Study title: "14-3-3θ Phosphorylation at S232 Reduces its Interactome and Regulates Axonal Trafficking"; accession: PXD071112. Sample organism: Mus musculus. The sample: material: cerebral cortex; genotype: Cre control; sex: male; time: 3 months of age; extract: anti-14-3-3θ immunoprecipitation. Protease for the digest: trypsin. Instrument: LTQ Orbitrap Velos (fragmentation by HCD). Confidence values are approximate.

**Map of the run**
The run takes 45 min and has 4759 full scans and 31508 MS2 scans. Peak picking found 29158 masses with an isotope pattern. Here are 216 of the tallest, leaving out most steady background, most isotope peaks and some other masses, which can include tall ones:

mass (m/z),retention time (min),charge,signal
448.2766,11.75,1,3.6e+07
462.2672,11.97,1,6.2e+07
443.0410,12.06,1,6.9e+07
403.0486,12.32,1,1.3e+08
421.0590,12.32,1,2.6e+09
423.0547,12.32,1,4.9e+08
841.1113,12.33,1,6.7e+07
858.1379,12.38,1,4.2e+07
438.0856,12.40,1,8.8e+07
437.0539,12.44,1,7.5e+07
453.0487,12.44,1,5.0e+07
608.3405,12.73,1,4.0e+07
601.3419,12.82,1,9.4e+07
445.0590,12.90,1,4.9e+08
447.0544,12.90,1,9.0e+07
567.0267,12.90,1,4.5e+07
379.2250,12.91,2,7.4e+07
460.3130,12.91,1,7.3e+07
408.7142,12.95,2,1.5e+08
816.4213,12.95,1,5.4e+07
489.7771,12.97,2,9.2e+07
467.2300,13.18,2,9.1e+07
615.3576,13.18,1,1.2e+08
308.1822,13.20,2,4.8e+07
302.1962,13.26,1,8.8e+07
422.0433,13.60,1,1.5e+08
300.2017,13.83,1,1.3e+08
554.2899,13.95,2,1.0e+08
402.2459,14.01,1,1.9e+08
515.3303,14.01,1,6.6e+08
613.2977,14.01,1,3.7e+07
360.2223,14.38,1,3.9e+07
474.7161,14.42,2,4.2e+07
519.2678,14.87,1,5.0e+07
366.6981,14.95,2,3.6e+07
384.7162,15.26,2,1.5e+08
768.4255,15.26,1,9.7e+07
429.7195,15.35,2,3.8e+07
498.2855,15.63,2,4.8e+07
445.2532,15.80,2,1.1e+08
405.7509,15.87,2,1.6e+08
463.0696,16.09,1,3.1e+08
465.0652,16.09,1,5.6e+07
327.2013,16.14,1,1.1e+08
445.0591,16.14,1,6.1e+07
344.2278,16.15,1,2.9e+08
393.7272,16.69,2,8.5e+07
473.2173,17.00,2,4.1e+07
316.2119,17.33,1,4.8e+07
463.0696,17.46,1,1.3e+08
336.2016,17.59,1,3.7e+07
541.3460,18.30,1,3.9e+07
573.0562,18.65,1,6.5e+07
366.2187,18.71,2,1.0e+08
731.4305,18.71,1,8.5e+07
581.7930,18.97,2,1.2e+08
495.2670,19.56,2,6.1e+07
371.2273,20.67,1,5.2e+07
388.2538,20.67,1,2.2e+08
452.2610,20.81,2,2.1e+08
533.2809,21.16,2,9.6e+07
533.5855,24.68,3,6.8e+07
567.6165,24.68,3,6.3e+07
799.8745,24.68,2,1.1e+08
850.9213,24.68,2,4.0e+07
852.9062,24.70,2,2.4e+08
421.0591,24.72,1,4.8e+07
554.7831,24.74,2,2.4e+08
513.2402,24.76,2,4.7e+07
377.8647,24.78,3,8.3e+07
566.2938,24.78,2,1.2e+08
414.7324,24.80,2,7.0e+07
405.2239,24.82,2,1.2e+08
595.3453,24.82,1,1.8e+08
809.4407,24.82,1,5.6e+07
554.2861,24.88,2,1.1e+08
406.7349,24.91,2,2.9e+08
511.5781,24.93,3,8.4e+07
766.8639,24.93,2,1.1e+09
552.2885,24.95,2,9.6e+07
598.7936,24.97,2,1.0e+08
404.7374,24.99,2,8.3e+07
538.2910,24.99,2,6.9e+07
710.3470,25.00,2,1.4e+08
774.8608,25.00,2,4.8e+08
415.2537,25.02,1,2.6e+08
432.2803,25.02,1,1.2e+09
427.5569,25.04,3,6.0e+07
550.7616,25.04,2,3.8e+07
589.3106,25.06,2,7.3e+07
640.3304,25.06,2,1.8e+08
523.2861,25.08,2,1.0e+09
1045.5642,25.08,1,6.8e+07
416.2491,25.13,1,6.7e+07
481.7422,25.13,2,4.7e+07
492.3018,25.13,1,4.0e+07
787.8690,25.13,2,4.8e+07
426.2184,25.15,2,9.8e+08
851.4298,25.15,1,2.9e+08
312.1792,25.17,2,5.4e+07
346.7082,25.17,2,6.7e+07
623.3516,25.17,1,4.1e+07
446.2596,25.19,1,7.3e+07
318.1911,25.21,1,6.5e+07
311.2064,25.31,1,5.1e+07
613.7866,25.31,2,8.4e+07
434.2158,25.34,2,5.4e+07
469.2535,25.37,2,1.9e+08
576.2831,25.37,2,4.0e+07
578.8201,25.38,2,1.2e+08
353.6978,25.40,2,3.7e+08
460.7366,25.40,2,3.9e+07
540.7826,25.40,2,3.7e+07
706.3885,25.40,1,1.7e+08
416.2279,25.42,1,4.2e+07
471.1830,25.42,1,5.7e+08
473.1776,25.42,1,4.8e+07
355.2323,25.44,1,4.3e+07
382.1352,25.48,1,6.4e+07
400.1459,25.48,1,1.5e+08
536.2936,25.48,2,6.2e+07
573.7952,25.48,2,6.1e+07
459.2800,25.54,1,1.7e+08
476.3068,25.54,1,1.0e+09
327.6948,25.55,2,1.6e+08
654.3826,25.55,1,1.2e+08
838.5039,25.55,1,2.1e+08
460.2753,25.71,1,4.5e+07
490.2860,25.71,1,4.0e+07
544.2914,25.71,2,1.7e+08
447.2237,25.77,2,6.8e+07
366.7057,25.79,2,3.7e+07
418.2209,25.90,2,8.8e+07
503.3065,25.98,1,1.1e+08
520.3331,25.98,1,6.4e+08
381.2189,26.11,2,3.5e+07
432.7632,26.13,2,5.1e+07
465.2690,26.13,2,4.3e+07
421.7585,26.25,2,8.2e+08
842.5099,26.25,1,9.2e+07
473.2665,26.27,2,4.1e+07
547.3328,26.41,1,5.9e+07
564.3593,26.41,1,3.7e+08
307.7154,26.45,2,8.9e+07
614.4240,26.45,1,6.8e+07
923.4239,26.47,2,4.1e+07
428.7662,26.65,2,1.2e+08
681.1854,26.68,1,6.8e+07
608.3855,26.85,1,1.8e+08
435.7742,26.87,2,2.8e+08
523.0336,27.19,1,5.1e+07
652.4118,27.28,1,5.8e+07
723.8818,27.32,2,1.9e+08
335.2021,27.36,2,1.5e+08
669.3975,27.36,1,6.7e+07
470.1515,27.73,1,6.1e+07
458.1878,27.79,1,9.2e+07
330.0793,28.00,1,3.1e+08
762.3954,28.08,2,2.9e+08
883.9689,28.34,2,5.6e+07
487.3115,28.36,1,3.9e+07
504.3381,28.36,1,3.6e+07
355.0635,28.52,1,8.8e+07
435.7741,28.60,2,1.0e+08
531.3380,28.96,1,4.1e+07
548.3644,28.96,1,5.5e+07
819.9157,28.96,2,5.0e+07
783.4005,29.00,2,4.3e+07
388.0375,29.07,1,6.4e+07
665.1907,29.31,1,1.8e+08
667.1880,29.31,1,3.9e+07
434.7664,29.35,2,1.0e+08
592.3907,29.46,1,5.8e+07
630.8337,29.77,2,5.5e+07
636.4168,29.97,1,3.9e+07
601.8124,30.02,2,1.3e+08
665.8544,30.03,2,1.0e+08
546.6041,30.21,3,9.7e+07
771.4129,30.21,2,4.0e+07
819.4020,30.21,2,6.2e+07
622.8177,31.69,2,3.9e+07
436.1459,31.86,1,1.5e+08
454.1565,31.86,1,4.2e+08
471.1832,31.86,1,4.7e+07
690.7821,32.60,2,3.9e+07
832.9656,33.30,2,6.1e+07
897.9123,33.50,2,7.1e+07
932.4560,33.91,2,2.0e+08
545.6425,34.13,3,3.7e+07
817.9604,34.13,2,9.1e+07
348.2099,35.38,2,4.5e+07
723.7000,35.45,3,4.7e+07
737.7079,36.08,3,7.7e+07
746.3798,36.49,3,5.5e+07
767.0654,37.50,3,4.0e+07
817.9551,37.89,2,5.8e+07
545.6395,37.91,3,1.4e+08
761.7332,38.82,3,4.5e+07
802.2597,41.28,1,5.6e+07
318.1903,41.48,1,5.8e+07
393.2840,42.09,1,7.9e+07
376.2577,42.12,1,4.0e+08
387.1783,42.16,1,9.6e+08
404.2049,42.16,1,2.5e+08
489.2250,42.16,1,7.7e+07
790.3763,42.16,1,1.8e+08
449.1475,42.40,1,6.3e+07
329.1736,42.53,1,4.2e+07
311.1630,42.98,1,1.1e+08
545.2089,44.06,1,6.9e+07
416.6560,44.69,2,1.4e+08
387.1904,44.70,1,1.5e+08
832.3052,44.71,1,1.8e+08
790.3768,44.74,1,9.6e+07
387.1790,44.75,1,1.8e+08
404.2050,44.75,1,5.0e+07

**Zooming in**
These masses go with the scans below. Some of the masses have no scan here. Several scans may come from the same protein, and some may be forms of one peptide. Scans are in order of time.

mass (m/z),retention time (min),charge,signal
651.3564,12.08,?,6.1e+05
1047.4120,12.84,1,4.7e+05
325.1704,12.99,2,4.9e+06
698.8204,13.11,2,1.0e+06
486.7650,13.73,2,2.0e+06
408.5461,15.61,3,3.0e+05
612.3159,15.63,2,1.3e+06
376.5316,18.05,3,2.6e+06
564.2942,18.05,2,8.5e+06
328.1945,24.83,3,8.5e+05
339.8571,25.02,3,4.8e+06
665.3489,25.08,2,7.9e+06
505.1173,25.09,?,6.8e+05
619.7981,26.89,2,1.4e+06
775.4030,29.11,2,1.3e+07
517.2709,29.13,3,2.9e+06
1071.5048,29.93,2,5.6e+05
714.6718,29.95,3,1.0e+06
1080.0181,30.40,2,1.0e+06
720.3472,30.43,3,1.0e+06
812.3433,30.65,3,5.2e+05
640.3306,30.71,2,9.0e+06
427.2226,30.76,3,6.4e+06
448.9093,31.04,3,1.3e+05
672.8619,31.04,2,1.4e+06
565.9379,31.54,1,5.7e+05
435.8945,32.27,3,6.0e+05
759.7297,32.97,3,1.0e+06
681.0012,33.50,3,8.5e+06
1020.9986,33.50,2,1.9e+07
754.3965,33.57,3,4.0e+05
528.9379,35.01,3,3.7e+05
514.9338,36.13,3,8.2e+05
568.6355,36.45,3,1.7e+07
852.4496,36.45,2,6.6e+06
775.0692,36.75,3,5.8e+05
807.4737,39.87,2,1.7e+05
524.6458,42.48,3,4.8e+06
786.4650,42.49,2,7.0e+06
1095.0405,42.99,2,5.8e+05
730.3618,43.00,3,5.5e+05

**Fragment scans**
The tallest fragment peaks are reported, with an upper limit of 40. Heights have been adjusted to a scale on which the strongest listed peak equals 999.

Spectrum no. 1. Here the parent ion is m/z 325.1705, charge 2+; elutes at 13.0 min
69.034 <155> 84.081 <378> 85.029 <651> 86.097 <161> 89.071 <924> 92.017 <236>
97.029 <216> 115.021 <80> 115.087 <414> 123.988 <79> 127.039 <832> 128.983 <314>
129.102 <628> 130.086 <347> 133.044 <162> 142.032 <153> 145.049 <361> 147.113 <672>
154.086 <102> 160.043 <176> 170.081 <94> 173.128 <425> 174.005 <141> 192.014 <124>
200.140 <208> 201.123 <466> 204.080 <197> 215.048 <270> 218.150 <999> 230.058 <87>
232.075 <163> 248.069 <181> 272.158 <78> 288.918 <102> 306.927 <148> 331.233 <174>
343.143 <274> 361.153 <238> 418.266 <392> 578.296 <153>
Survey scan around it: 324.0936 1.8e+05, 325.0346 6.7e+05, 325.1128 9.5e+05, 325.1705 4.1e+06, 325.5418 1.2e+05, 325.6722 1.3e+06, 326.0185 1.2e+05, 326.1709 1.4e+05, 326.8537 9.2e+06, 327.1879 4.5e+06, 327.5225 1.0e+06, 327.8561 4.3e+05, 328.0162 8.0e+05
Marked peaks: none
Top hit: not identified

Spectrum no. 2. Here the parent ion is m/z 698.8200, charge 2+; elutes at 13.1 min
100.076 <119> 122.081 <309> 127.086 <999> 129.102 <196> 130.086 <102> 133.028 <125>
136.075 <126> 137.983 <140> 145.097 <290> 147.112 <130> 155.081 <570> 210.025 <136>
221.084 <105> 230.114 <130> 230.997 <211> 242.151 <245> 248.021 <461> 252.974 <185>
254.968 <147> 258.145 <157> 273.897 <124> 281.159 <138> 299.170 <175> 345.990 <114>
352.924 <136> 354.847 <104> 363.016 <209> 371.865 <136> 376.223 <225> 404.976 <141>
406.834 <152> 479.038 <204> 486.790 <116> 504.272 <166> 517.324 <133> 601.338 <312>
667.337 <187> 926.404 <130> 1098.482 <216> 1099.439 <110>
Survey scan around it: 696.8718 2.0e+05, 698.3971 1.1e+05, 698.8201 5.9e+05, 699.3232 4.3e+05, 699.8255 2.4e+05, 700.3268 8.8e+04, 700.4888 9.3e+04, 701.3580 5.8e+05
Marked peaks: none
Top hit: no confident match

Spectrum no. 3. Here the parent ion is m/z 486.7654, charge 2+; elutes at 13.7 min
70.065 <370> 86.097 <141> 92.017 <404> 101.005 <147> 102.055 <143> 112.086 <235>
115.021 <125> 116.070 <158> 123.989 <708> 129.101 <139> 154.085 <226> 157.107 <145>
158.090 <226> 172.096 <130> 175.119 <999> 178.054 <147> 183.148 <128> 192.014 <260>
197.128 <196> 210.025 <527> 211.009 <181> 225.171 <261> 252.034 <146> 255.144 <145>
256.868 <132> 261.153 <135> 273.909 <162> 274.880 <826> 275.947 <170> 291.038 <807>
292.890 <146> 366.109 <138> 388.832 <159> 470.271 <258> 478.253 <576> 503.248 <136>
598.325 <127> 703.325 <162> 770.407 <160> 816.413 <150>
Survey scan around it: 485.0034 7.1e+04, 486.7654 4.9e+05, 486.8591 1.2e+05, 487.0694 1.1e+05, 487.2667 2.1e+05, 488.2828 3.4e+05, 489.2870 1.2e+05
Marked peaks: imm L/I at 86.097 | imm E at 102.055 | imm R-NH3 at 112.086 | y1-H2O at 157.107 | y1-NH3 at 158.090 | y1 at 175.119 | b4 at 470.271 | p-NH3(2+) at 478.253 | y4 at 503.248 | b5 at 598.325 | y6 at 703.325 | y7 at 816.413
Top hit: RLAEQAER
Probability correct: 99%
Source protein: 14-3-3 protein gamma (Ywhag, P61982) (or a close relative)

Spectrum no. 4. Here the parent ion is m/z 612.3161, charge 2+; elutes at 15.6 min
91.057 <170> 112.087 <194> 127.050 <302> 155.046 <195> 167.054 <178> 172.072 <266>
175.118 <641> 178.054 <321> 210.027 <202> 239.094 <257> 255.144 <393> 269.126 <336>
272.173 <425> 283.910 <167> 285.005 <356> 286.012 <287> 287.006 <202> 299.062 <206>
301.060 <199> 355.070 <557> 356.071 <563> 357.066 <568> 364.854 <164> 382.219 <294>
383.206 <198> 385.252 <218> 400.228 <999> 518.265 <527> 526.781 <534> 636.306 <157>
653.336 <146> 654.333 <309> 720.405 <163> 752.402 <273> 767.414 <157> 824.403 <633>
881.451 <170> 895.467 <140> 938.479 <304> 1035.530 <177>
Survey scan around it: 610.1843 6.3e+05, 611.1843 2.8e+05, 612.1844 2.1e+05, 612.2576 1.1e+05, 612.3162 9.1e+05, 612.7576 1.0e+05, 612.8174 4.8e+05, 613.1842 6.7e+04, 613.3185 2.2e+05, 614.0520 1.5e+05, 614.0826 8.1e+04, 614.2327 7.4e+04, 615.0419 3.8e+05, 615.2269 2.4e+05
Marked peaks: imm R-NH3 at 112.087 | b2-NH3 at 155.046 | b2 at 172.072 | y1 at 175.118 | y2-NH3 at 255.144 | b3 at 269.126 | y2 at 272.173 | y3-H2O at 382.219 | y3-NH3 at 383.206 | y3 at 400.228 | y9-NH3(2+) at 518.265 | y9(2+) at 526.781 | y5-H2O at 653.336 | y5-NH3 at 654.333 | y6-NH3 at 767.414 | b8 at 824.403 | y7-NH3 at 881.451 | y8-NH3 at 938.479 | y9-NH3 at 1035.530
Top hit: GNPGNIRDQPR
Probability correct: 99%
Source protein: Complement C1q subcomponent subunit A (C1qa, P98086)

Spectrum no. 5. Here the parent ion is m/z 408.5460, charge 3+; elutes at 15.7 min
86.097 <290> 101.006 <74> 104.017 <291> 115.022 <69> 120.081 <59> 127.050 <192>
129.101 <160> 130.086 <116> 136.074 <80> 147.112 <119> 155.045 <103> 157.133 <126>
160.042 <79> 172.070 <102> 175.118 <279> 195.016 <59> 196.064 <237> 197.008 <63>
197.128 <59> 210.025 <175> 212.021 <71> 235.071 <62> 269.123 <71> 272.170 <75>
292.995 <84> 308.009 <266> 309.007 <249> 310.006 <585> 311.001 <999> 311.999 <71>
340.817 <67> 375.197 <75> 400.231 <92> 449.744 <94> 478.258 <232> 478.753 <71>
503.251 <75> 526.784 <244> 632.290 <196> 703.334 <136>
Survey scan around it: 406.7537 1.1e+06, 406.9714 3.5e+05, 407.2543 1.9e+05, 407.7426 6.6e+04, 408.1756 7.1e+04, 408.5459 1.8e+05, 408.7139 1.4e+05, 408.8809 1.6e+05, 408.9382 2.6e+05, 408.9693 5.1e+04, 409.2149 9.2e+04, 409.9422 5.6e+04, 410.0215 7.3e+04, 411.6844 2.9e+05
Same neutral mass as scan 4, at another charge and at about the same time. Recurring here: scan 4's b2, b3, y1, y2, y3 and y9(2+).
Marked peaks: imm L/I at 86.097 | b2-NH3 at 155.045 | b2 at 172.070 | y1 at 175.118 | b3 at 269.123 | y2 at 272.170 | y3 at 400.231 | y7(2+) at 449.744 | y8(2+) at 478.258 | y9(2+) at 526.784
Top hit: GNPGNIRDQPR
Probability correct: 99%
Source protein: Complement C1q subcomponent subunit A (C1qa, P98086)

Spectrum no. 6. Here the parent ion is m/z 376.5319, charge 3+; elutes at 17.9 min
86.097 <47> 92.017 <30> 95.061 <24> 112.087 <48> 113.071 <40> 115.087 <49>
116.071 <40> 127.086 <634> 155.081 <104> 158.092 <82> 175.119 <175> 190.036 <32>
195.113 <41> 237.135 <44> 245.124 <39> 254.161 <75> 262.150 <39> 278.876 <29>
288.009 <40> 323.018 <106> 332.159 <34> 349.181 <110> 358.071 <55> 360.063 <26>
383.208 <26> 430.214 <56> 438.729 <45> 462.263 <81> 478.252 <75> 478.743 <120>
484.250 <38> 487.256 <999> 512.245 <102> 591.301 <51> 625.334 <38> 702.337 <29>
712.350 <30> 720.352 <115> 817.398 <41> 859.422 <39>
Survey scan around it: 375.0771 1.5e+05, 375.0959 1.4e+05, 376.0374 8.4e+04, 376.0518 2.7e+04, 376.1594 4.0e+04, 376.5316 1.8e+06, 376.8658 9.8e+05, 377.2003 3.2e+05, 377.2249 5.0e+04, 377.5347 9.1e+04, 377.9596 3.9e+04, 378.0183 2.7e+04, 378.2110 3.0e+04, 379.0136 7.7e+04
Marked peaks: imm L/I at 86.097 | imm R-NH3 at 112.087 | a2 at 127.086 | b2 at 155.081 | y1-NH3 at 158.092 | y1 at 175.119 | internal PP at 195.113 | y2-NH3 at 245.124 | internal PR at 254.161 | y2 at 262.150 | y3-NH3 at 332.159 | y3 at 349.181 | y7-NH3(2+) at 430.214 | y7(2+) at 438.729 | y4 at 462.263 | y8-H2O(2+) at 478.252 | y8-NH3(2+) at 478.743 | y8(2+) at 487.256 | internal PREE at 512.245 | y5 at 591.301 | y6-H2O at 702.337 | y6 at 720.352 | y7-NH3 at 859.422
Top hit: GPPREELSSR
Probability correct: 99%

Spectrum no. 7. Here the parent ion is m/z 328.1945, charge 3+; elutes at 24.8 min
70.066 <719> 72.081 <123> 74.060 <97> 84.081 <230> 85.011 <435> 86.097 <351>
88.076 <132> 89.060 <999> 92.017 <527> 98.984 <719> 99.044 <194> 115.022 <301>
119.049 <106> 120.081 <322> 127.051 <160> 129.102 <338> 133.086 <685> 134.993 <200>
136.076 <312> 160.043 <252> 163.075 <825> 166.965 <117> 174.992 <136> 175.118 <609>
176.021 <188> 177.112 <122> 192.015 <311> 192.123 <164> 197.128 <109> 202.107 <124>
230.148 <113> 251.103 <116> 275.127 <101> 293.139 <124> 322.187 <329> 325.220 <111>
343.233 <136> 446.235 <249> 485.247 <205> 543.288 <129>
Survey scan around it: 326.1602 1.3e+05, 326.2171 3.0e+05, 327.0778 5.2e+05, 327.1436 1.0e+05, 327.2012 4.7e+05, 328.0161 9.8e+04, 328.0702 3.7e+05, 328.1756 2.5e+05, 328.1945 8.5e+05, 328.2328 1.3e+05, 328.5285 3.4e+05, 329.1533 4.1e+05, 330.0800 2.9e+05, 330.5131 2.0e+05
Marked peaks: imm P at 70.066 | imm V at 72.081 | a1 at 74.060 | imm K-NH3 at 84.081 | imm L/I at 86.097 | y1 at 175.118 | b2 at 230.148 | p-H2O(3+) at 322.187 | b3-H2O at 325.220 | b3 at 343.233 | y4 at 446.235 | y5 at 543.288
Top hit: TKLPPGVDR
Probability correct: 99%
Source protein: Dematin (Dmtn, Q9WV69)

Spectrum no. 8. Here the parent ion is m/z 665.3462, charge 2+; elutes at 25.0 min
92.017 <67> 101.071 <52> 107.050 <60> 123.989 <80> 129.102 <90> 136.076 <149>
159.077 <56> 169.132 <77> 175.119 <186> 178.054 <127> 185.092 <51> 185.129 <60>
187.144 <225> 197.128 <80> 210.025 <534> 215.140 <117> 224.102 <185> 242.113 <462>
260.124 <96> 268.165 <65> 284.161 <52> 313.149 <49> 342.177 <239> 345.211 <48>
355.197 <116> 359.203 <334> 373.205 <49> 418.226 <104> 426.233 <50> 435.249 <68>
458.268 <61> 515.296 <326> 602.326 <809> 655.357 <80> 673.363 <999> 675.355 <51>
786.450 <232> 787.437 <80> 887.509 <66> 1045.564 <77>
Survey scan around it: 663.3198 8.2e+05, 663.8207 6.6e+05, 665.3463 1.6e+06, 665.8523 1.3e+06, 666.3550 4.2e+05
Marked peaks: y1 at 175.119 | internal SP at 185.092 | internal TI-CO at 187.144 | internal TI-H2O at 197.128 | internal TI at 215.140 | b3-H2O at 224.102 | b3 at 242.113 | y3-NH3 at 342.177 | y3 at 359.203 | y8-H2O(2+) at 435.249 | y6-H2O at 655.357 | y6 at 673.363 | y7 at 786.450 | y8 at 887.509
Top hit: GSPSNTIGRTPSR
Probability correct: 99%
Source protein: CLIP-associating protein 1 (Clasp1, Q80TV8)

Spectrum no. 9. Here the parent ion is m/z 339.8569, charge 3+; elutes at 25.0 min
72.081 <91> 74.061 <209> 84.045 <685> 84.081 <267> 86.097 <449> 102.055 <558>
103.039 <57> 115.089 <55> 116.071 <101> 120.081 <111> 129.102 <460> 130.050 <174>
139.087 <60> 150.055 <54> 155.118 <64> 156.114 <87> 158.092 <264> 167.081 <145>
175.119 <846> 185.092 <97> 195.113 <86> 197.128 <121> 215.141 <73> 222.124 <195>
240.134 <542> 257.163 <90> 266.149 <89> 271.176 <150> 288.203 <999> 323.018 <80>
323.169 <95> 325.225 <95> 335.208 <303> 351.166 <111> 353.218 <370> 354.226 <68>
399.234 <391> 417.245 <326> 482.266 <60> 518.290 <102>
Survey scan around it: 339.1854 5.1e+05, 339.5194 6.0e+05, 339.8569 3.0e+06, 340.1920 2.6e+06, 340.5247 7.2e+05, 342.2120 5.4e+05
Marked peaks: imm T at 74.061 | imm E-H2O at 84.045 | imm K-NH3 at 84.081 | imm L/I at 86.097 | a1 at 102.055 | y1-NH3 at 158.092 | y1 at 175.119 | b2-H2O at 240.134 | y2-NH3 at 271.176 | y2 at 288.203 | b3-H2O at 353.218 | y3-H2O at 399.234 | y3 at 417.245 | b4-H2O at 482.266 | y4 at 518.290
Top hit: EKIETELR
Probability correct: 99%
Source protein: 14-3-3 protein zeta/delta (Ywhaz, P63101)

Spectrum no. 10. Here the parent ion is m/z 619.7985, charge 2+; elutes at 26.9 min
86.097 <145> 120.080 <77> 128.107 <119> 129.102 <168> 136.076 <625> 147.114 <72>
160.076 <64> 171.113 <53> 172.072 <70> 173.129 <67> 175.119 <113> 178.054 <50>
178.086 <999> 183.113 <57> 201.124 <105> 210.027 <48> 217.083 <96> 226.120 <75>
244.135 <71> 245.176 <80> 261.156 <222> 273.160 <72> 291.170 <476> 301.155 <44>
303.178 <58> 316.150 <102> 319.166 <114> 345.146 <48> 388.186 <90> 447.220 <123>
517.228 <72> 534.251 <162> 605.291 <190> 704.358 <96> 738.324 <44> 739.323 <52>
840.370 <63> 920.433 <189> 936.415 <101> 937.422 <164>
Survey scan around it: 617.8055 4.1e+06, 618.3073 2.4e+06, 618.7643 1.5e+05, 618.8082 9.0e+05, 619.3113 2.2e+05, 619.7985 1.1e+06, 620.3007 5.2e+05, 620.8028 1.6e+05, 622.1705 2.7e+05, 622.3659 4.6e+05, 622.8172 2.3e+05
Marked peaks: imm L/I at 86.097 | y1-H2O at 129.102 | imm Y at 136.076 | y1 at 147.114 | internal VA at 171.113 | internal LS-CO at 173.129 | a1 at 178.086 | internal LS-H2O at 183.113 | internal LS at 201.124 | internal SE at 217.083 | y2 at 261.156 | a2 at 291.170 | b2-H2O at 301.155 | internal SEV at 316.150 | b2 at 319.166 | b3-H2O at 388.186 | y4 at 447.220 | b4-H2O at 517.228 | y5 at 534.251 | y6 at 605.291 | y7 at 704.358 | y9 at 920.433
Top hit: [Acetyl]-YLSEVASGENK
Probability correct: 85%
Source protein: 14-3-3 protein beta/alpha (Ywhab, Q9CQV8)

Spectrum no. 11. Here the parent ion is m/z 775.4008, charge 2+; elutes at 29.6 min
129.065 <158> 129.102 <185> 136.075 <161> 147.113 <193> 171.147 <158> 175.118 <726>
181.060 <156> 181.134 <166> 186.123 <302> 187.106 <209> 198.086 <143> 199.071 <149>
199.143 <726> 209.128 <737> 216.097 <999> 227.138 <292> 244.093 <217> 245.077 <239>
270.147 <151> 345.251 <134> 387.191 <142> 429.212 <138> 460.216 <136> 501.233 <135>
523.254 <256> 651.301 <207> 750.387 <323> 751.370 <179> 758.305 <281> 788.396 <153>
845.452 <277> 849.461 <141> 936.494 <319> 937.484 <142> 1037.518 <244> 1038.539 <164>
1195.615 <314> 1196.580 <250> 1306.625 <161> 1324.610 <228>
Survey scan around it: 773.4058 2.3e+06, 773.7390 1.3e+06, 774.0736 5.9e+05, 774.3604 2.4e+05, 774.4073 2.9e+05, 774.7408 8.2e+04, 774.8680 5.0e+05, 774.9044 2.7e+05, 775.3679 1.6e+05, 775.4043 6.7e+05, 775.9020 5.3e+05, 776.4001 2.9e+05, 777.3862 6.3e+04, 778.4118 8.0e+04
Marked peaks: y1 at 175.118 | internal SV at 187.106 | internal QS-H2O at 198.086 | a2 at 199.143 | b2-H2O at 209.128 | internal QS at 216.097 | b2 at 227.138 | y4 at 523.254 | y6 at 750.387 | y7 at 849.461 | y8 at 936.494 | y9 at 1037.518 | y11 at 1195.615 | y12-NH3 at 1306.625
Top hit: [Delta:H(2)C(2)]-VTQGTTSVVQSFNR
Probability correct: 85%

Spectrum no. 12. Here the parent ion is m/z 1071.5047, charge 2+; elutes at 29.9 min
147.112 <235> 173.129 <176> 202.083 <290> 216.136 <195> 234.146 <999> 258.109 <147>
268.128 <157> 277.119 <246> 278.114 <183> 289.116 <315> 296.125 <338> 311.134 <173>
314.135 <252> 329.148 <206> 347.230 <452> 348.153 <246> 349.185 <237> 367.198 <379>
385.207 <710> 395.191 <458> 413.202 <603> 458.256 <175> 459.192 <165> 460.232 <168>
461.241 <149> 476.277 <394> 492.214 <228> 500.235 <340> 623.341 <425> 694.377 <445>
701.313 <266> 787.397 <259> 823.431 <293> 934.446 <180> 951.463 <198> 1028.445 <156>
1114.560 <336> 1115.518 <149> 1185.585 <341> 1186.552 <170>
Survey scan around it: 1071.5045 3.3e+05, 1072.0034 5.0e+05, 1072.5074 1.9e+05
Marked peaks: y1 at 147.112 | internal SN at 202.083 | y2-H2O at 216.136 | y2 at 234.146 | internal QE at 258.109 | internal FE at 277.119 | internal SNS at 289.116 | b3-H2O at 296.125 | internal QEA-H2O at 311.134 | b3 at 314.135 | internal QEA at 329.148 | y3 at 347.230 | a4 at 385.207 | b4-H2O at 395.191 | b4 at 413.202 | y4-H2O at 458.256 | internal AFEI at 461.241 | y4 at 476.277 | b5 at 500.235 | y5 at 623.341 | y6 at 694.377 | b7 at 701.313 | y7 at 823.431 | y8-NH3 at 934.446 | y8 at 951.463 | y9 at 1114.560 | y10 at 1185.585
Top hit: [Gln->pyro-Glu]-QTTVSNSQQAYQEAFEISK
Probability correct: 99%
Source protein: 14-3-3 protein beta/alpha (Ywhab, Q9CQV8)

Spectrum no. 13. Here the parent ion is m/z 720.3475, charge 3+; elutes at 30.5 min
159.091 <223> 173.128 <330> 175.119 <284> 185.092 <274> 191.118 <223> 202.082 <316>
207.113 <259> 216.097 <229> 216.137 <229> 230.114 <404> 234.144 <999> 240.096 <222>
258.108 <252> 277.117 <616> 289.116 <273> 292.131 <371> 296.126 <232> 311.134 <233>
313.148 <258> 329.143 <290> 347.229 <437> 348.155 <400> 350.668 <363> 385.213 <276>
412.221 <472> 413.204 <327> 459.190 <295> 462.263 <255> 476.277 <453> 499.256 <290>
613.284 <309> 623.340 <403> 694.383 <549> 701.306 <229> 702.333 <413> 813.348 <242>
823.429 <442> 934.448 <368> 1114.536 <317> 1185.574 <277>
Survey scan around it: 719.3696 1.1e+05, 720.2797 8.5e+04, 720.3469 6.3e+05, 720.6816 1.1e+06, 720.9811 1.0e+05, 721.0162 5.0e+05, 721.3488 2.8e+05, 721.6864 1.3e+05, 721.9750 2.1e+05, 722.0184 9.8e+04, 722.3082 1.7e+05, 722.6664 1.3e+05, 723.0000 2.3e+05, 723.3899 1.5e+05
Compared with scan 12, this peptide measures about 17.03 Da heavier. The peaks in common include that scan's y2, y3, y4, y5, y6, y7, y9 and y10.
Marked peaks: internal SN at 202.082 | internal SQ at 216.097 | y2-H2O at 216.137 | b2 at 230.114 | y2 at 234.144 | internal QE-H2O at 240.096 | internal QE at 258.108 | internal FE at 277.117 | internal SNS at 289.116 | internal YQ at 292.131 | internal QEA-H2O at 311.134 | b3-H2O at 313.148 | internal QEA at 329.143 | y3 at 347.229 | internal EAF at 348.155 | y7(2+) at 412.221 | b4-NH3 at 413.204 | y4 at 476.277 | b5-H2O at 499.256 | b6-H2O at 613.284 | y5 at 623.340 | y6 at 694.383 | b7-NH3 at 701.306 | y7 at 823.429 | y8-NH3 at 934.448 | y9 at 1114.536 | y10 at 1185.574
Top hit: QTTVSNSQQAYQEAFEISK
Probability correct: 99%
Source protein: 14-3-3 protein beta/alpha (Ywhab, Q9CQV8)

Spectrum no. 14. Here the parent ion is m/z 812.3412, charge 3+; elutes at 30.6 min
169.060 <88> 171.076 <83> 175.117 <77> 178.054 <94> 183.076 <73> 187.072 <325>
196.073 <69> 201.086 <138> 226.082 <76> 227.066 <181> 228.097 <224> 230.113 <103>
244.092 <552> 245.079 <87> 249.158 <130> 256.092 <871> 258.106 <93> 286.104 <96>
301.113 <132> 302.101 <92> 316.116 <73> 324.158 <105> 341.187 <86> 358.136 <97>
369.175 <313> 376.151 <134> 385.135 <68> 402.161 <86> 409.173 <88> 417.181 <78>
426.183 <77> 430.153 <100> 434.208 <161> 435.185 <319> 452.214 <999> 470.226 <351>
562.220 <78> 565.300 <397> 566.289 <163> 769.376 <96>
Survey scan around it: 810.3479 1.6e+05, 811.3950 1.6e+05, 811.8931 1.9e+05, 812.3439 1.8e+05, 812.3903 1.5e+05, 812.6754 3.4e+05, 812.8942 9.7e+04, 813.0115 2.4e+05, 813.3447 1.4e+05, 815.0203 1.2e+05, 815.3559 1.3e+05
Marked peaks: internal GE-H2O at 169.060 | internal EA-H2O at 183.076 | internal GE at 187.072 | internal EA at 201.086 | a2 at 228.097 | internal TQ at 230.113 | y2-H2O at 244.092 | y2-NH3 at 245.079 | b2 at 256.092 | internal EAG at 258.106 | y3-H2O at 301.113 | y3-NH3 at 302.101 | internal DEA at 316.116 | a3 at 341.187 | y4-H2O at 358.136 | b3 at 369.175 | y4 at 376.151 | internal DTQG at 402.161 | internal QGDE at 430.153 | b4-H2O at 452.214 | b4 at 470.226 | y6 at 562.220 | b5-H2O at 565.300 | b5-NH3 at 566.289 | b6 at 769.376
Top hit: [Delta:H(2)C(2)]-DNLTLWTSDTQGDEAEAGEGGEN
Probability correct: 40%
Source protein: 14-3-3 protein zeta/delta (Ywhaz, P63101), if the peptide is right

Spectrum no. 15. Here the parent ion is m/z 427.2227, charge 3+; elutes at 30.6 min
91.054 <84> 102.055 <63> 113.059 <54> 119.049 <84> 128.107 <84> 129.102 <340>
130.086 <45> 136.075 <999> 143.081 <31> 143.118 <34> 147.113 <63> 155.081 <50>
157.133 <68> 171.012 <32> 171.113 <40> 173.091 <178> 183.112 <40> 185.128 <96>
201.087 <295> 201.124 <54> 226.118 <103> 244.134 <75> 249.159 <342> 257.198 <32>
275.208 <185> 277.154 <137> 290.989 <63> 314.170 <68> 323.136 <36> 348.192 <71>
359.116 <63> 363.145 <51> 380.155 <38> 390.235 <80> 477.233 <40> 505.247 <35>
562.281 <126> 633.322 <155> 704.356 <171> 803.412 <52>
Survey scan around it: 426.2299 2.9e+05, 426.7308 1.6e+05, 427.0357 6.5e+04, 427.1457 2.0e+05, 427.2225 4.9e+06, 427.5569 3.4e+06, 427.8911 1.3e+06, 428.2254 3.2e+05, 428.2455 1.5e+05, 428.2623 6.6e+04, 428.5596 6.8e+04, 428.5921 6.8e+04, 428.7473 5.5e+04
Marked peaks: imm E at 102.055 | y1-H2O at 129.102 | y1-NH3 at 130.086 | imm Y at 136.075 | internal AA at 143.081 | internal VA-CO at 143.118 | y1 at 147.113 | internal LA-CO at 157.133 | internal VA at 171.113 | internal AE-CO at 173.091 | internal LA at 185.128 | internal AE at 201.087 | a2 at 249.159 | y2-H2O at 257.198 | y2 at 275.208 | b2 at 277.154 | internal LAE at 314.170 | b3 at 348.192 | y3 at 390.235 | b4 at 477.233 | y5 at 562.281 | y6 at 633.322 | y7 at 704.356
Top hit: YLAEVAAGDDKK
Probability correct: 99%
Source protein: 14-3-3 protein zeta/delta (Ywhaz, P63101)

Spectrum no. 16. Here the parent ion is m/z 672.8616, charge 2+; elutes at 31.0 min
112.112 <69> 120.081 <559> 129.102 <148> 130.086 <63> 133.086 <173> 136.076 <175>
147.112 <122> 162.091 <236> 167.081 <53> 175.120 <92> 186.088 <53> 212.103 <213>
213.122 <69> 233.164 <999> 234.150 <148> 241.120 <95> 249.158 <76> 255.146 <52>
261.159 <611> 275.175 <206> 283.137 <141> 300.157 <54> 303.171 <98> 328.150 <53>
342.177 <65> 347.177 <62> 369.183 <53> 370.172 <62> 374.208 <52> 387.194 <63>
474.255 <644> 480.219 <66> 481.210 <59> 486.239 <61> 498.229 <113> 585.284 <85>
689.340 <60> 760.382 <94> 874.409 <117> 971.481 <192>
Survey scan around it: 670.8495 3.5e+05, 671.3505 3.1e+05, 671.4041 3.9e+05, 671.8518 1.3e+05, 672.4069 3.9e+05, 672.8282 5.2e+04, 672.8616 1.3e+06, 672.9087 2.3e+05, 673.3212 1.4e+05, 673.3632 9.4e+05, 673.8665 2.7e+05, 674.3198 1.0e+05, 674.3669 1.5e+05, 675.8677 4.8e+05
Marked peaks: imm F at 120.081 | y1-H2O at 129.102 | y1-NH3 at 130.086 | y1 at 147.112 | internal NA at 186.088 | internal PN at 212.103 | internal PE[Methyl]-CO at 213.122 | a2 at 233.164 | internal PE[Methyl] at 241.120 | b2 at 261.159 | internal PNA at 283.137 | internal PE[Methyl]S at 328.150 | internal PNAS at 370.172 | y4 at 474.255 | y9(2+) at 486.239 | internal PNASQ at 498.229 | y5-NH3 at 585.284 | y6 at 689.340 | y7 at 760.382 | y9 at 971.481
Top hit: FLIPNASQPE[Methyl]SK
Probability correct: 85%
Source protein: 14-3-3 protein zeta/delta (Ywhaz, P63101)

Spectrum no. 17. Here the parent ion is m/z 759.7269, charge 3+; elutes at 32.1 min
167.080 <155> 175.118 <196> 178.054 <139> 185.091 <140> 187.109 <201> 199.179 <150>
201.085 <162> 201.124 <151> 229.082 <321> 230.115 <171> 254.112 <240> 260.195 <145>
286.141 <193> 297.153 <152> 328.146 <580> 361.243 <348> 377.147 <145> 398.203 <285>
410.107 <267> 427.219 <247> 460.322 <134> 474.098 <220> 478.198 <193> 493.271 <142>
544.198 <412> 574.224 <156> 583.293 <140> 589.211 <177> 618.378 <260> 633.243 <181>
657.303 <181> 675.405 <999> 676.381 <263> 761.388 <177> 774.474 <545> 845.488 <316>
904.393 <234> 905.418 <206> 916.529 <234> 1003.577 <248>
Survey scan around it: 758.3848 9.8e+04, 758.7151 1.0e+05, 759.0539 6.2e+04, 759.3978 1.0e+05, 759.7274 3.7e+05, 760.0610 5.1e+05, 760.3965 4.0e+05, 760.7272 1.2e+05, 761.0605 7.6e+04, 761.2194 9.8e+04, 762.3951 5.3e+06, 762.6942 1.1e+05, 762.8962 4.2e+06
Marked peaks: internal PS-H2O at 167.080 | internal PS at 185.091 | internal SV at 187.109 | internal TV at 201.124 | y2 at 260.195 | b3 at 328.146 | y3 at 361.243 | internal M[Oxidation]TQ at 377.147 | b4 at 427.219 | internal M[Oxidation]TQT at 478.198 | y6 at 618.378 | b6-H2O at 657.303 | y7 at 675.405 | y8 at 774.474 | b8 at 904.393 | y10 at 916.529 | y11 at 1003.577
Top hit: [Formyl]-ADIVM[Oxidation]TQTPSSVSAAVGGTVTIK
Probability correct: 40%

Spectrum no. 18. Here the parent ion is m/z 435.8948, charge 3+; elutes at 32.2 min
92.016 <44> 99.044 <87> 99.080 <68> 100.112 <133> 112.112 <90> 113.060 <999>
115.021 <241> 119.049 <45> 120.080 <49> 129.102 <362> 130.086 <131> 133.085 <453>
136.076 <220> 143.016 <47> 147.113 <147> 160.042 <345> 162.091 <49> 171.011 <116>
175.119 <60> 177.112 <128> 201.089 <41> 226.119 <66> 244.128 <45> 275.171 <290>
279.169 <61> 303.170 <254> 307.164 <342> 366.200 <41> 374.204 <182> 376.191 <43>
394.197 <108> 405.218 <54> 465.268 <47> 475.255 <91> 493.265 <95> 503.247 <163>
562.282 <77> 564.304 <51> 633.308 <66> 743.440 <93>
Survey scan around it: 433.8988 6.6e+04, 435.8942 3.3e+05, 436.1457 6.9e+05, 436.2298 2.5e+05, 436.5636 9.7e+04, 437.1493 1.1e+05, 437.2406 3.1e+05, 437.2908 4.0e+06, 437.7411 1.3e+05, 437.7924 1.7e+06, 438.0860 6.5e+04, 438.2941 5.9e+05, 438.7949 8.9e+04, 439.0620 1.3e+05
Against scan 15, this peptide measures about 26.02 Da heavier. Recurring here: that scan's y1 and y5. Shifted by that mass: scan 15's b2 to 303.170, b3 to 374.204, b4 to 503.247.
Marked peaks: y1-H2O at 129.102 | y1-NH3 at 130.086 | imm Y at 136.076 | y1 at 147.113 | a1 at 162.091 | y4-H2O(2+) at 244.128 | a2 at 275.171 | b2 at 303.170 | b3 at 374.204 | a4 at 475.255 | b4 at 503.247 | y5 at 562.282
Top hit: [Delta:H(2)C(2)]-YLAEVAAGDDKK
Probability correct: 90%
Source protein: 14-3-3 protein zeta/delta (Ywhaz, P63101)

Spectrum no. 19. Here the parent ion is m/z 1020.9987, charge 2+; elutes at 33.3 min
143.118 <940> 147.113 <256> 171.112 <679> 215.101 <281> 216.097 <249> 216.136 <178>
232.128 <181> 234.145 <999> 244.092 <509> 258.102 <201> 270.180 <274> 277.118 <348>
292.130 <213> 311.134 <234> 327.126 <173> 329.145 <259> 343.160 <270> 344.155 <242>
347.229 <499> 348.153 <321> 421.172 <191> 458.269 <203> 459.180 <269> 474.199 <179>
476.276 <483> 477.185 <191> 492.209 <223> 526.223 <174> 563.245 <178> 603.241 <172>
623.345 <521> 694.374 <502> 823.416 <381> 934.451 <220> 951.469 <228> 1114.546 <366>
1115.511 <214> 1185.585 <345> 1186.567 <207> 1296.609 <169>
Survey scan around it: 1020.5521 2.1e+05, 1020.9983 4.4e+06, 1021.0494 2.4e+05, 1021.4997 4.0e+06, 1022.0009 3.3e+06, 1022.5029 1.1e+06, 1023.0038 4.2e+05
Marked peaks: a2 at 143.118 | y1 at 147.113 | b2 at 171.112 | internal VD at 215.101 | internal QS at 216.097 | y2-H2O at 216.136 | y2 at 234.145 | internal DQ at 244.092 | b3 at 270.180 | internal FE at 277.118 | internal YQ at 292.130 | internal QEA-H2O at 311.134 | internal QEA at 329.145 | internal VDQ at 343.160 | internal QSQ at 344.155 | y3 at 347.229 | internal EAF at 348.153 | internal YQE at 421.172 | y4-H2O at 458.269 | internal DQSQ at 459.180 | y4 at 476.276 | internal AYQE at 492.209 | y5 at 623.345 | y6 at 694.374 | y7 at 823.416 | y8-NH3 at 934.451 | y8 at 951.469 | y9 at 1114.546 | y10 at 1185.585 | y11-NH3 at 1296.609
Top hit: GIVDQSQQAYQEAFEISK
Probability correct: 99%
Source protein: 14-3-3 protein zeta/delta (Ywhaz, P63101)

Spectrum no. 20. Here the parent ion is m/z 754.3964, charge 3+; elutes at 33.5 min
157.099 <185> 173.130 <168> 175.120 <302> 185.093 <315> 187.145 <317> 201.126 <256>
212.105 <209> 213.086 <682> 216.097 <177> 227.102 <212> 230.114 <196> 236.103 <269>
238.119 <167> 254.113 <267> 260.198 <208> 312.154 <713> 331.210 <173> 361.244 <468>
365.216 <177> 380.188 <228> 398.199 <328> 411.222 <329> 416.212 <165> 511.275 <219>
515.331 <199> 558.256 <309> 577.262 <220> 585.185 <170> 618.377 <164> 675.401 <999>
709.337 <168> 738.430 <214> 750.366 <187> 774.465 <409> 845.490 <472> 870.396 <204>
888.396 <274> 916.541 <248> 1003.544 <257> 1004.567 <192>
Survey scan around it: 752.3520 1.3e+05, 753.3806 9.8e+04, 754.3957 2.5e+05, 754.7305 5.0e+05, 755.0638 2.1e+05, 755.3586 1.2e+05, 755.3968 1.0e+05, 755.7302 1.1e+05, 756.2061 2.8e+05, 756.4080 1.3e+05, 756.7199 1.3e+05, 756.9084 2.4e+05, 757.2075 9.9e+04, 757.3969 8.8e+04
Marked peaks: none
Top hit: unassigned

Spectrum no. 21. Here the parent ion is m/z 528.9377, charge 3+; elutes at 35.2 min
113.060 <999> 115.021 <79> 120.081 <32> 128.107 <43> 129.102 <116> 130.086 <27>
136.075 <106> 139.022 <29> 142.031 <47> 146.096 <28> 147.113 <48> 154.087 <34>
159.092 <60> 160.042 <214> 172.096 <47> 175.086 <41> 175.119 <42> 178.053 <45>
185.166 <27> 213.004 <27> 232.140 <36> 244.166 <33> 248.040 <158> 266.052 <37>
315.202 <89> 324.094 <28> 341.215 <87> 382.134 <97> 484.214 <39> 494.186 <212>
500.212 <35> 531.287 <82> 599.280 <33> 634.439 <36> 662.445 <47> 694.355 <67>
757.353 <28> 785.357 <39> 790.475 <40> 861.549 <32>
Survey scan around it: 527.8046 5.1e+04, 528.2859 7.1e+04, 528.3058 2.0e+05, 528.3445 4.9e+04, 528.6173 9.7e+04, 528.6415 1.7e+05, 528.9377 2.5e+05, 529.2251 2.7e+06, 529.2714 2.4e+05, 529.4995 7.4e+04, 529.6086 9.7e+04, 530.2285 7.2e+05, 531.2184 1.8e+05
Marked peaks: y1-H2O at 129.102 | y1-NH3 at 130.086 | y1 at 147.113 | imm W at 159.092 | y3 at 315.202 | b4 at 500.212 | b5 at 599.280 | b6 at 785.357
Top hit: [Acetyl]-RGDEVWIEKDPAK
Probability correct: 35%
Source protein: Complement C1q subcomponent subunit A (C1qa, P98086), if the peptide is right

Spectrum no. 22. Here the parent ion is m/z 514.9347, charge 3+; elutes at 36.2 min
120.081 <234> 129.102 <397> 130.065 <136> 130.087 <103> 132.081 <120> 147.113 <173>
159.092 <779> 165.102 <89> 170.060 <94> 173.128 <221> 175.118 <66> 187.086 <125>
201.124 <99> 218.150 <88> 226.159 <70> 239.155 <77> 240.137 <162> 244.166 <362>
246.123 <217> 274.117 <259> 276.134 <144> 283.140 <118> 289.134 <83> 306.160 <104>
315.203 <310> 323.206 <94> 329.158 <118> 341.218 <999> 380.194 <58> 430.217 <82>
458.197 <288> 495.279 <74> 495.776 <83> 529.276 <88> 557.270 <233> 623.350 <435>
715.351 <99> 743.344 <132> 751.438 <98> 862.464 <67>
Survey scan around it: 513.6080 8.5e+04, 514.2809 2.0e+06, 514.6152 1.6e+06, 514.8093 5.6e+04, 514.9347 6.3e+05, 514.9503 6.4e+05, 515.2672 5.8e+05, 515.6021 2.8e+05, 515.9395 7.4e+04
Marked peaks: y1-H2O at 129.102 | y1-NH3 at 130.087 | y1 at 147.113 | imm W at 159.092 | y2-NH3 at 201.124 | y2 at 218.150 | y3 at 315.203 | b3 at 329.158 | b4 at 458.197 | a5 at 529.276 | b5 at 557.270 | a6 at 715.351 | b6 at 743.344
Top hit: RGDEVWIEKDPAK
Probability correct: 99%
Source protein: Complement C1q subcomponent subunit A (C1qa, P98086)

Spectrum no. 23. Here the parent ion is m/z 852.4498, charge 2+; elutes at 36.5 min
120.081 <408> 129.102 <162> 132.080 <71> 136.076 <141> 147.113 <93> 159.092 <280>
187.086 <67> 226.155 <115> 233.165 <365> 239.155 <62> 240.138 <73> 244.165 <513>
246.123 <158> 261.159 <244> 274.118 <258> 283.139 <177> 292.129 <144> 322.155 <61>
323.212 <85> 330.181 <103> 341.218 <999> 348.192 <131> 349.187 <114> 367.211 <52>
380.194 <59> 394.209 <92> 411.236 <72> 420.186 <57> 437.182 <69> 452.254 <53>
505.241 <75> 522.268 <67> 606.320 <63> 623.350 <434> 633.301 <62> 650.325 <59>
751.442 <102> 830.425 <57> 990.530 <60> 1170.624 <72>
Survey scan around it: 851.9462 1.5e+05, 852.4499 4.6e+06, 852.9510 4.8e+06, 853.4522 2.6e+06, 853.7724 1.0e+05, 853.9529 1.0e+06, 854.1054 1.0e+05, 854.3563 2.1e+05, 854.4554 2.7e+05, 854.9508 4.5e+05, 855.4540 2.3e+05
Marked peaks: y1-H2O at 129.102 | imm Y at 136.076 | y1 at 147.113 | imm W at 159.092 | y2-H2O at 226.155 | y2 at 244.165 | internal PGQ at 283.139 | internal YQ at 292.129 | b3-H2O at 330.181 | y3 at 341.218 | b3 at 348.192 | internal PGQP at 380.194 | internal QKPG at 411.236 | internal YQQ at 420.186 | y4-NH3 at 452.254 | y6-NH3 at 606.320 | y6 at 623.350 | y7 at 751.442 | y9-NH3 at 990.530 | y10 at 1170.624
Top hit: YLAWYQQKPGQPPK
Probability correct: 99%
Source protein: Immunoglobulin kappa variable 8-28 (Igkv8-28, A0A0G2JE47)

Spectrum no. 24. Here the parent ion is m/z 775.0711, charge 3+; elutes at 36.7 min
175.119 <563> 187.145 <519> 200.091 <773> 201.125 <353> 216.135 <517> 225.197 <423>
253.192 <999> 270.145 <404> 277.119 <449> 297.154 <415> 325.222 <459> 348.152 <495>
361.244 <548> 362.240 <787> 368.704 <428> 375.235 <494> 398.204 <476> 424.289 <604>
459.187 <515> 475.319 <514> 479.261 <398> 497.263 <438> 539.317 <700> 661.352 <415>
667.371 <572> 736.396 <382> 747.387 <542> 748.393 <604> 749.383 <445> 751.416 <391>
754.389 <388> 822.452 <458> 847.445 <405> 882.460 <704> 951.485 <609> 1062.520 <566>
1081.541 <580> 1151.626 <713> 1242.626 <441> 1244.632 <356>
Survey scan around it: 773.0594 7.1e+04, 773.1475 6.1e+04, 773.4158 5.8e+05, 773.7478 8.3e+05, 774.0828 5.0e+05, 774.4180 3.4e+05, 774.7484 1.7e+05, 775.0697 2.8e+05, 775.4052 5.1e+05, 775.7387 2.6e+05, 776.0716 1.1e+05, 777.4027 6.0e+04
Marked peaks: b3 at 325.222 | internal EAF at 348.152 | y3 at 362.240 | b7-H2O(2+) at 368.704 | b4 at 424.289 | y4 at 475.319 | b5 at 539.317 | b6 at 667.371 | b7-H2O at 736.396 | y6 at 751.416 | y7 at 822.452 | b8 at 882.460 | y9-NH3 at 1062.520 | b10 at 1081.541 | y10 at 1242.626 | b11 at 1244.632
Top hit: [Delta:H(2)C(2)]-KGIVDQSQQAYQEAFEISKK
Probability correct: 40%
Source protein: 14-3-3 protein zeta/delta (Ywhaz, P63101), if the peptide is right

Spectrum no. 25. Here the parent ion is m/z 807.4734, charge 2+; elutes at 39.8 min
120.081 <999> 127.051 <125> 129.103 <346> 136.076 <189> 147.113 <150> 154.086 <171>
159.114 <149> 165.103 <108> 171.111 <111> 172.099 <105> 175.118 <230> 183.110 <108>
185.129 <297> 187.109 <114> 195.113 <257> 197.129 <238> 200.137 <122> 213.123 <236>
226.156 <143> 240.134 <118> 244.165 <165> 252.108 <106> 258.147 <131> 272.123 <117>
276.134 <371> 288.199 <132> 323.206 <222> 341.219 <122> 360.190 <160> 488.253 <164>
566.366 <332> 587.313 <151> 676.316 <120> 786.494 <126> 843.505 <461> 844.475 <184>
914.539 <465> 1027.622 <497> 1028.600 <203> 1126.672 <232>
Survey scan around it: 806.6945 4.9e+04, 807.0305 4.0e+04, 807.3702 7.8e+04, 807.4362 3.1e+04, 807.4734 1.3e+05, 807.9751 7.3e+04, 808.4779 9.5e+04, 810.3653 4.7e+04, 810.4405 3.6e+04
Marked peaks: imm F at 120.081 | y1 at 175.118 | a2 at 185.129 | b2-H2O at 195.113 | b2 at 213.123 | internal FQ at 276.134 | y2 at 288.199 | internal QVL at 341.219 | b3 at 360.190 | b4 at 488.253 | b5 at 587.313 | y7 at 786.494 | y8 at 843.505 | y9 at 914.539 | y10 at 1027.622 | y11 at 1126.672
Top hit: [Acetyl]-GLFQVLAGGTVLQLR
Probability correct: 85%
Source protein: Complement C1q subcomponent subunit A (C1qa, P98086)

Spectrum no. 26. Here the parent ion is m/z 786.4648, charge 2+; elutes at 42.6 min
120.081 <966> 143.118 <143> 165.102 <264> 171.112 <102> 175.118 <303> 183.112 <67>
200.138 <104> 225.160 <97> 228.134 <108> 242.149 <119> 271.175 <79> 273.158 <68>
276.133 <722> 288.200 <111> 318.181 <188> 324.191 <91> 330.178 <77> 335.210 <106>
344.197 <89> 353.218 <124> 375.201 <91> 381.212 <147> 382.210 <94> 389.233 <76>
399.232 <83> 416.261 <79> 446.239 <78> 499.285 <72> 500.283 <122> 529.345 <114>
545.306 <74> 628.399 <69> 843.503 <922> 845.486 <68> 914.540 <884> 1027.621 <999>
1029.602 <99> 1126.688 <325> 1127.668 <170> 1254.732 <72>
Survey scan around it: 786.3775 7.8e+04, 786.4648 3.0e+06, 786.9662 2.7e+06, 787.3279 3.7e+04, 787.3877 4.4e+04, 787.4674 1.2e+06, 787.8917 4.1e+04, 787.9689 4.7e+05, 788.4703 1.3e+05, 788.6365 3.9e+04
Compared with scan 25, the neutral mass is about 42.02 Da lighter. The peaks in common include that scan's y1, y2, y8, y9, y10 and y11. Moved by the same mass: scan 25's b2 to 171.112, b3 to 318.181, b4 to 446.239, b5 to 545.306.
Marked peaks: imm F at 120.081 | a2 at 143.118 | b2 at 171.112 | y1 at 175.118 | internal QV-CO at 200.138 | internal QV at 228.134 | internal LQ at 242.149 | y2-NH3 at 271.175 | internal FQ at 276.133 | y2 at 288.200 | b3 at 318.181 | internal FQV at 375.201 | y3-NH3 at 399.232 | y3 at 416.261 | b4 at 446.239 | y4 at 529.345 | b5 at 545.306 | y8 at 843.503 | y9 at 914.540 | y10 at 1027.621 | y11 at 1126.688
Top hit: GLFQVLAGGTVLQLR
Probability correct: 99%
Source protein: Complement C1q subcomponent subunit A (C1qa, P98086)

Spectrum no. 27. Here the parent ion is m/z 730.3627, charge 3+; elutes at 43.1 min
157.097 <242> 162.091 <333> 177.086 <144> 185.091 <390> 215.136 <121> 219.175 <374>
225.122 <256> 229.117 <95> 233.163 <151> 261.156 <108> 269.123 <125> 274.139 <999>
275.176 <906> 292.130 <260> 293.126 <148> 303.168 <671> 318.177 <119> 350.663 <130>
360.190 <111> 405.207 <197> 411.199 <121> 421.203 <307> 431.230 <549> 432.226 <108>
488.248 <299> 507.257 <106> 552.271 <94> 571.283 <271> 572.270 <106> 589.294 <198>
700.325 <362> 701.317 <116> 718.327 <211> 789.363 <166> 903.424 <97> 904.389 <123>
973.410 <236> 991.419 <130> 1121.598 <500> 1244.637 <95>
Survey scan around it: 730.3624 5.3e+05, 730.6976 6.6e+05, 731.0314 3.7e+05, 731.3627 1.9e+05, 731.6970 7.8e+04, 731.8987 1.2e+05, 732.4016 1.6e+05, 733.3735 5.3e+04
Marked peaks: internal PS-CO at 157.097 | y2 at 177.086 | internal PS at 185.091 | internal IF-CO at 233.163 | internal IF at 261.156 | y3 at 274.139 | a2 at 275.176 | internal YQ at 292.130 | b2 at 303.168 | internal GFL at 318.177 | internal IFSG at 405.207 | y4 at 421.203 | b3 at 431.230 | b4 at 488.248 | b5-H2O at 571.283 | b5-NH3 at 572.270 | b5 at 589.294 | b6-H2O at 700.325 | b6-NH3 at 701.317 | b6 at 718.327 | b7 at 789.363 | b8 at 904.389 | b9-H2O at 973.410 | b9 at 991.419
Top hit: [Delta:H(2)C(2)]-IYQGTEADSIFSGFLIFPSA
Probability correct: 90%
Source protein: Complement C1q subcomponent subunit A (C1qa, P98086)

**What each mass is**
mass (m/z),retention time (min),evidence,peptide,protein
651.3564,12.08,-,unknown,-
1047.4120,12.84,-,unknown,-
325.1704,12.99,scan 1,unknown,-
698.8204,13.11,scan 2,unknown,-
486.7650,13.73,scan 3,RLAEQAER,Ywhag (or a close relative)
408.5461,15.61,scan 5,GNPGNIRDQPR,C1qa
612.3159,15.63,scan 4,GNPGNIRDQPR,C1qa
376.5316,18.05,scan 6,GPPREELSSR,-
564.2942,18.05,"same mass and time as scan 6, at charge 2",GPPREELSSR,-
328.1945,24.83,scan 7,TKLPPGVDR,Dmtn
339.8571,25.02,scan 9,EKIETELR,Ywhaz
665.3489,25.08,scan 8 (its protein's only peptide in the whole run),GSPSNTIGRTPSR,Clasp1 (rests on one peptide)
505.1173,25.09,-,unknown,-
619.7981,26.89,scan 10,[Acetyl]-YLSEVASGENK,Ywhab
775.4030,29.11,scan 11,[Delta:H(2)C(2)]-VTQGTTSVVQSFNR,-
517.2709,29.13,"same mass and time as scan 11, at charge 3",[Delta:H(2)C(2)]-VTQGTTSVVQSFNR,-
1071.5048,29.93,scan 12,[Gln->pyro-Glu]-QTTVSNSQQAYQEAFEISK,Ywhab
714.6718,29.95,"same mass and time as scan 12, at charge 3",[Gln->pyro-Glu]-QTTVSNSQQAYQEAFEISK,Ywhab
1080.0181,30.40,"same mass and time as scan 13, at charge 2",QTTVSNSQQAYQEAFEISK,Ywhab
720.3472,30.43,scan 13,QTTVSNSQQAYQEAFEISK,Ywhab
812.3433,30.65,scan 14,[Delta:H(2)C(2)]-DNLTLWTSDTQGDEAEAGEGGEN (only a guess),"Ywhaz, if the peptide is right"
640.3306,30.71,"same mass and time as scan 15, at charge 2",YLAEVAAGDDKK,Ywhaz
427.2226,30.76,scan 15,YLAEVAAGDDKK,Ywhaz
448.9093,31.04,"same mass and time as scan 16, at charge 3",FLIPNASQPE[Methyl]SK,Ywhaz
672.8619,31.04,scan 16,FLIPNASQPE[Methyl]SK,Ywhaz
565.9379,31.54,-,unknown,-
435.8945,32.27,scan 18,[Delta:H(2)C(2)]-YLAEVAAGDDKK,Ywhaz
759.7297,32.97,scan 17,[Formyl]-ADIVM[Oxidation]TQTPSSVSAAVGGTVTIK (only a guess),-
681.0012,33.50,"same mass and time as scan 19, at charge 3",GIVDQSQQAYQEAFEISK,Ywhaz
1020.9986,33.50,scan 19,GIVDQSQQAYQEAFEISK,Ywhaz
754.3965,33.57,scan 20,unknown,-
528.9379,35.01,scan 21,[Acetyl]-RGDEVWIEKDPAK (only a guess),"C1qa, if the peptide is right"
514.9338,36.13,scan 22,RGDEVWIEKDPAK,C1qa
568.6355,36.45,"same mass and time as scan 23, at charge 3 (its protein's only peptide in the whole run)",YLAWYQQKPGQPPK,Igkv8-28 (rests on one peptide)
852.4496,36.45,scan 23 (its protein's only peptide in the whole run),YLAWYQQKPGQPPK,Igkv8-28 (rests on one peptide)
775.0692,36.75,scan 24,[Delta:H(2)C(2)]-KGIVDQSQQAYQEAFEISKK (only a guess),"Ywhaz, if the peptide is right"
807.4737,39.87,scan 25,[Acetyl]-GLFQVLAGGTVLQLR,C1qa
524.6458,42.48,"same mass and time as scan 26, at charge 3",GLFQVLAGGTVLQLR,C1qa
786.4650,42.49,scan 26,GLFQVLAGGTVLQLR,C1qa
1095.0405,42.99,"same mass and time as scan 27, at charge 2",[Delta:H(2)C(2)]-IYQGTEADSIFSGFLIFPSA,C1qa
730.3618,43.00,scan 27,[Delta:H(2)C(2)]-IYQGTEADSIFSGFLIFPSA,C1qa

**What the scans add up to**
- Scans 4, 5, 22, 25, 26 and 27: 4 peptides of Complement C1q subcomponent subunit A (C1qa, P98086). These scans cover residues 104-114, 196-223 and 226-245 of its 245 residues. Scan 21 may belong here too.
- Scans 9, 15, 16, 18 and 19: 4 peptides of 14-3-3 protein zeta/delta (Ywhaz, P63101). These scans cover residues 84-91, 104-115 and 128-157 of its 245 residues. Scans 14 and 24 may belong here too.
- Scans 10, 12 and 13: 2 peptides of 14-3-3 protein beta/alpha (Ywhab, Q9CQV8). These scans cover residues 130-159 of its 246 residues.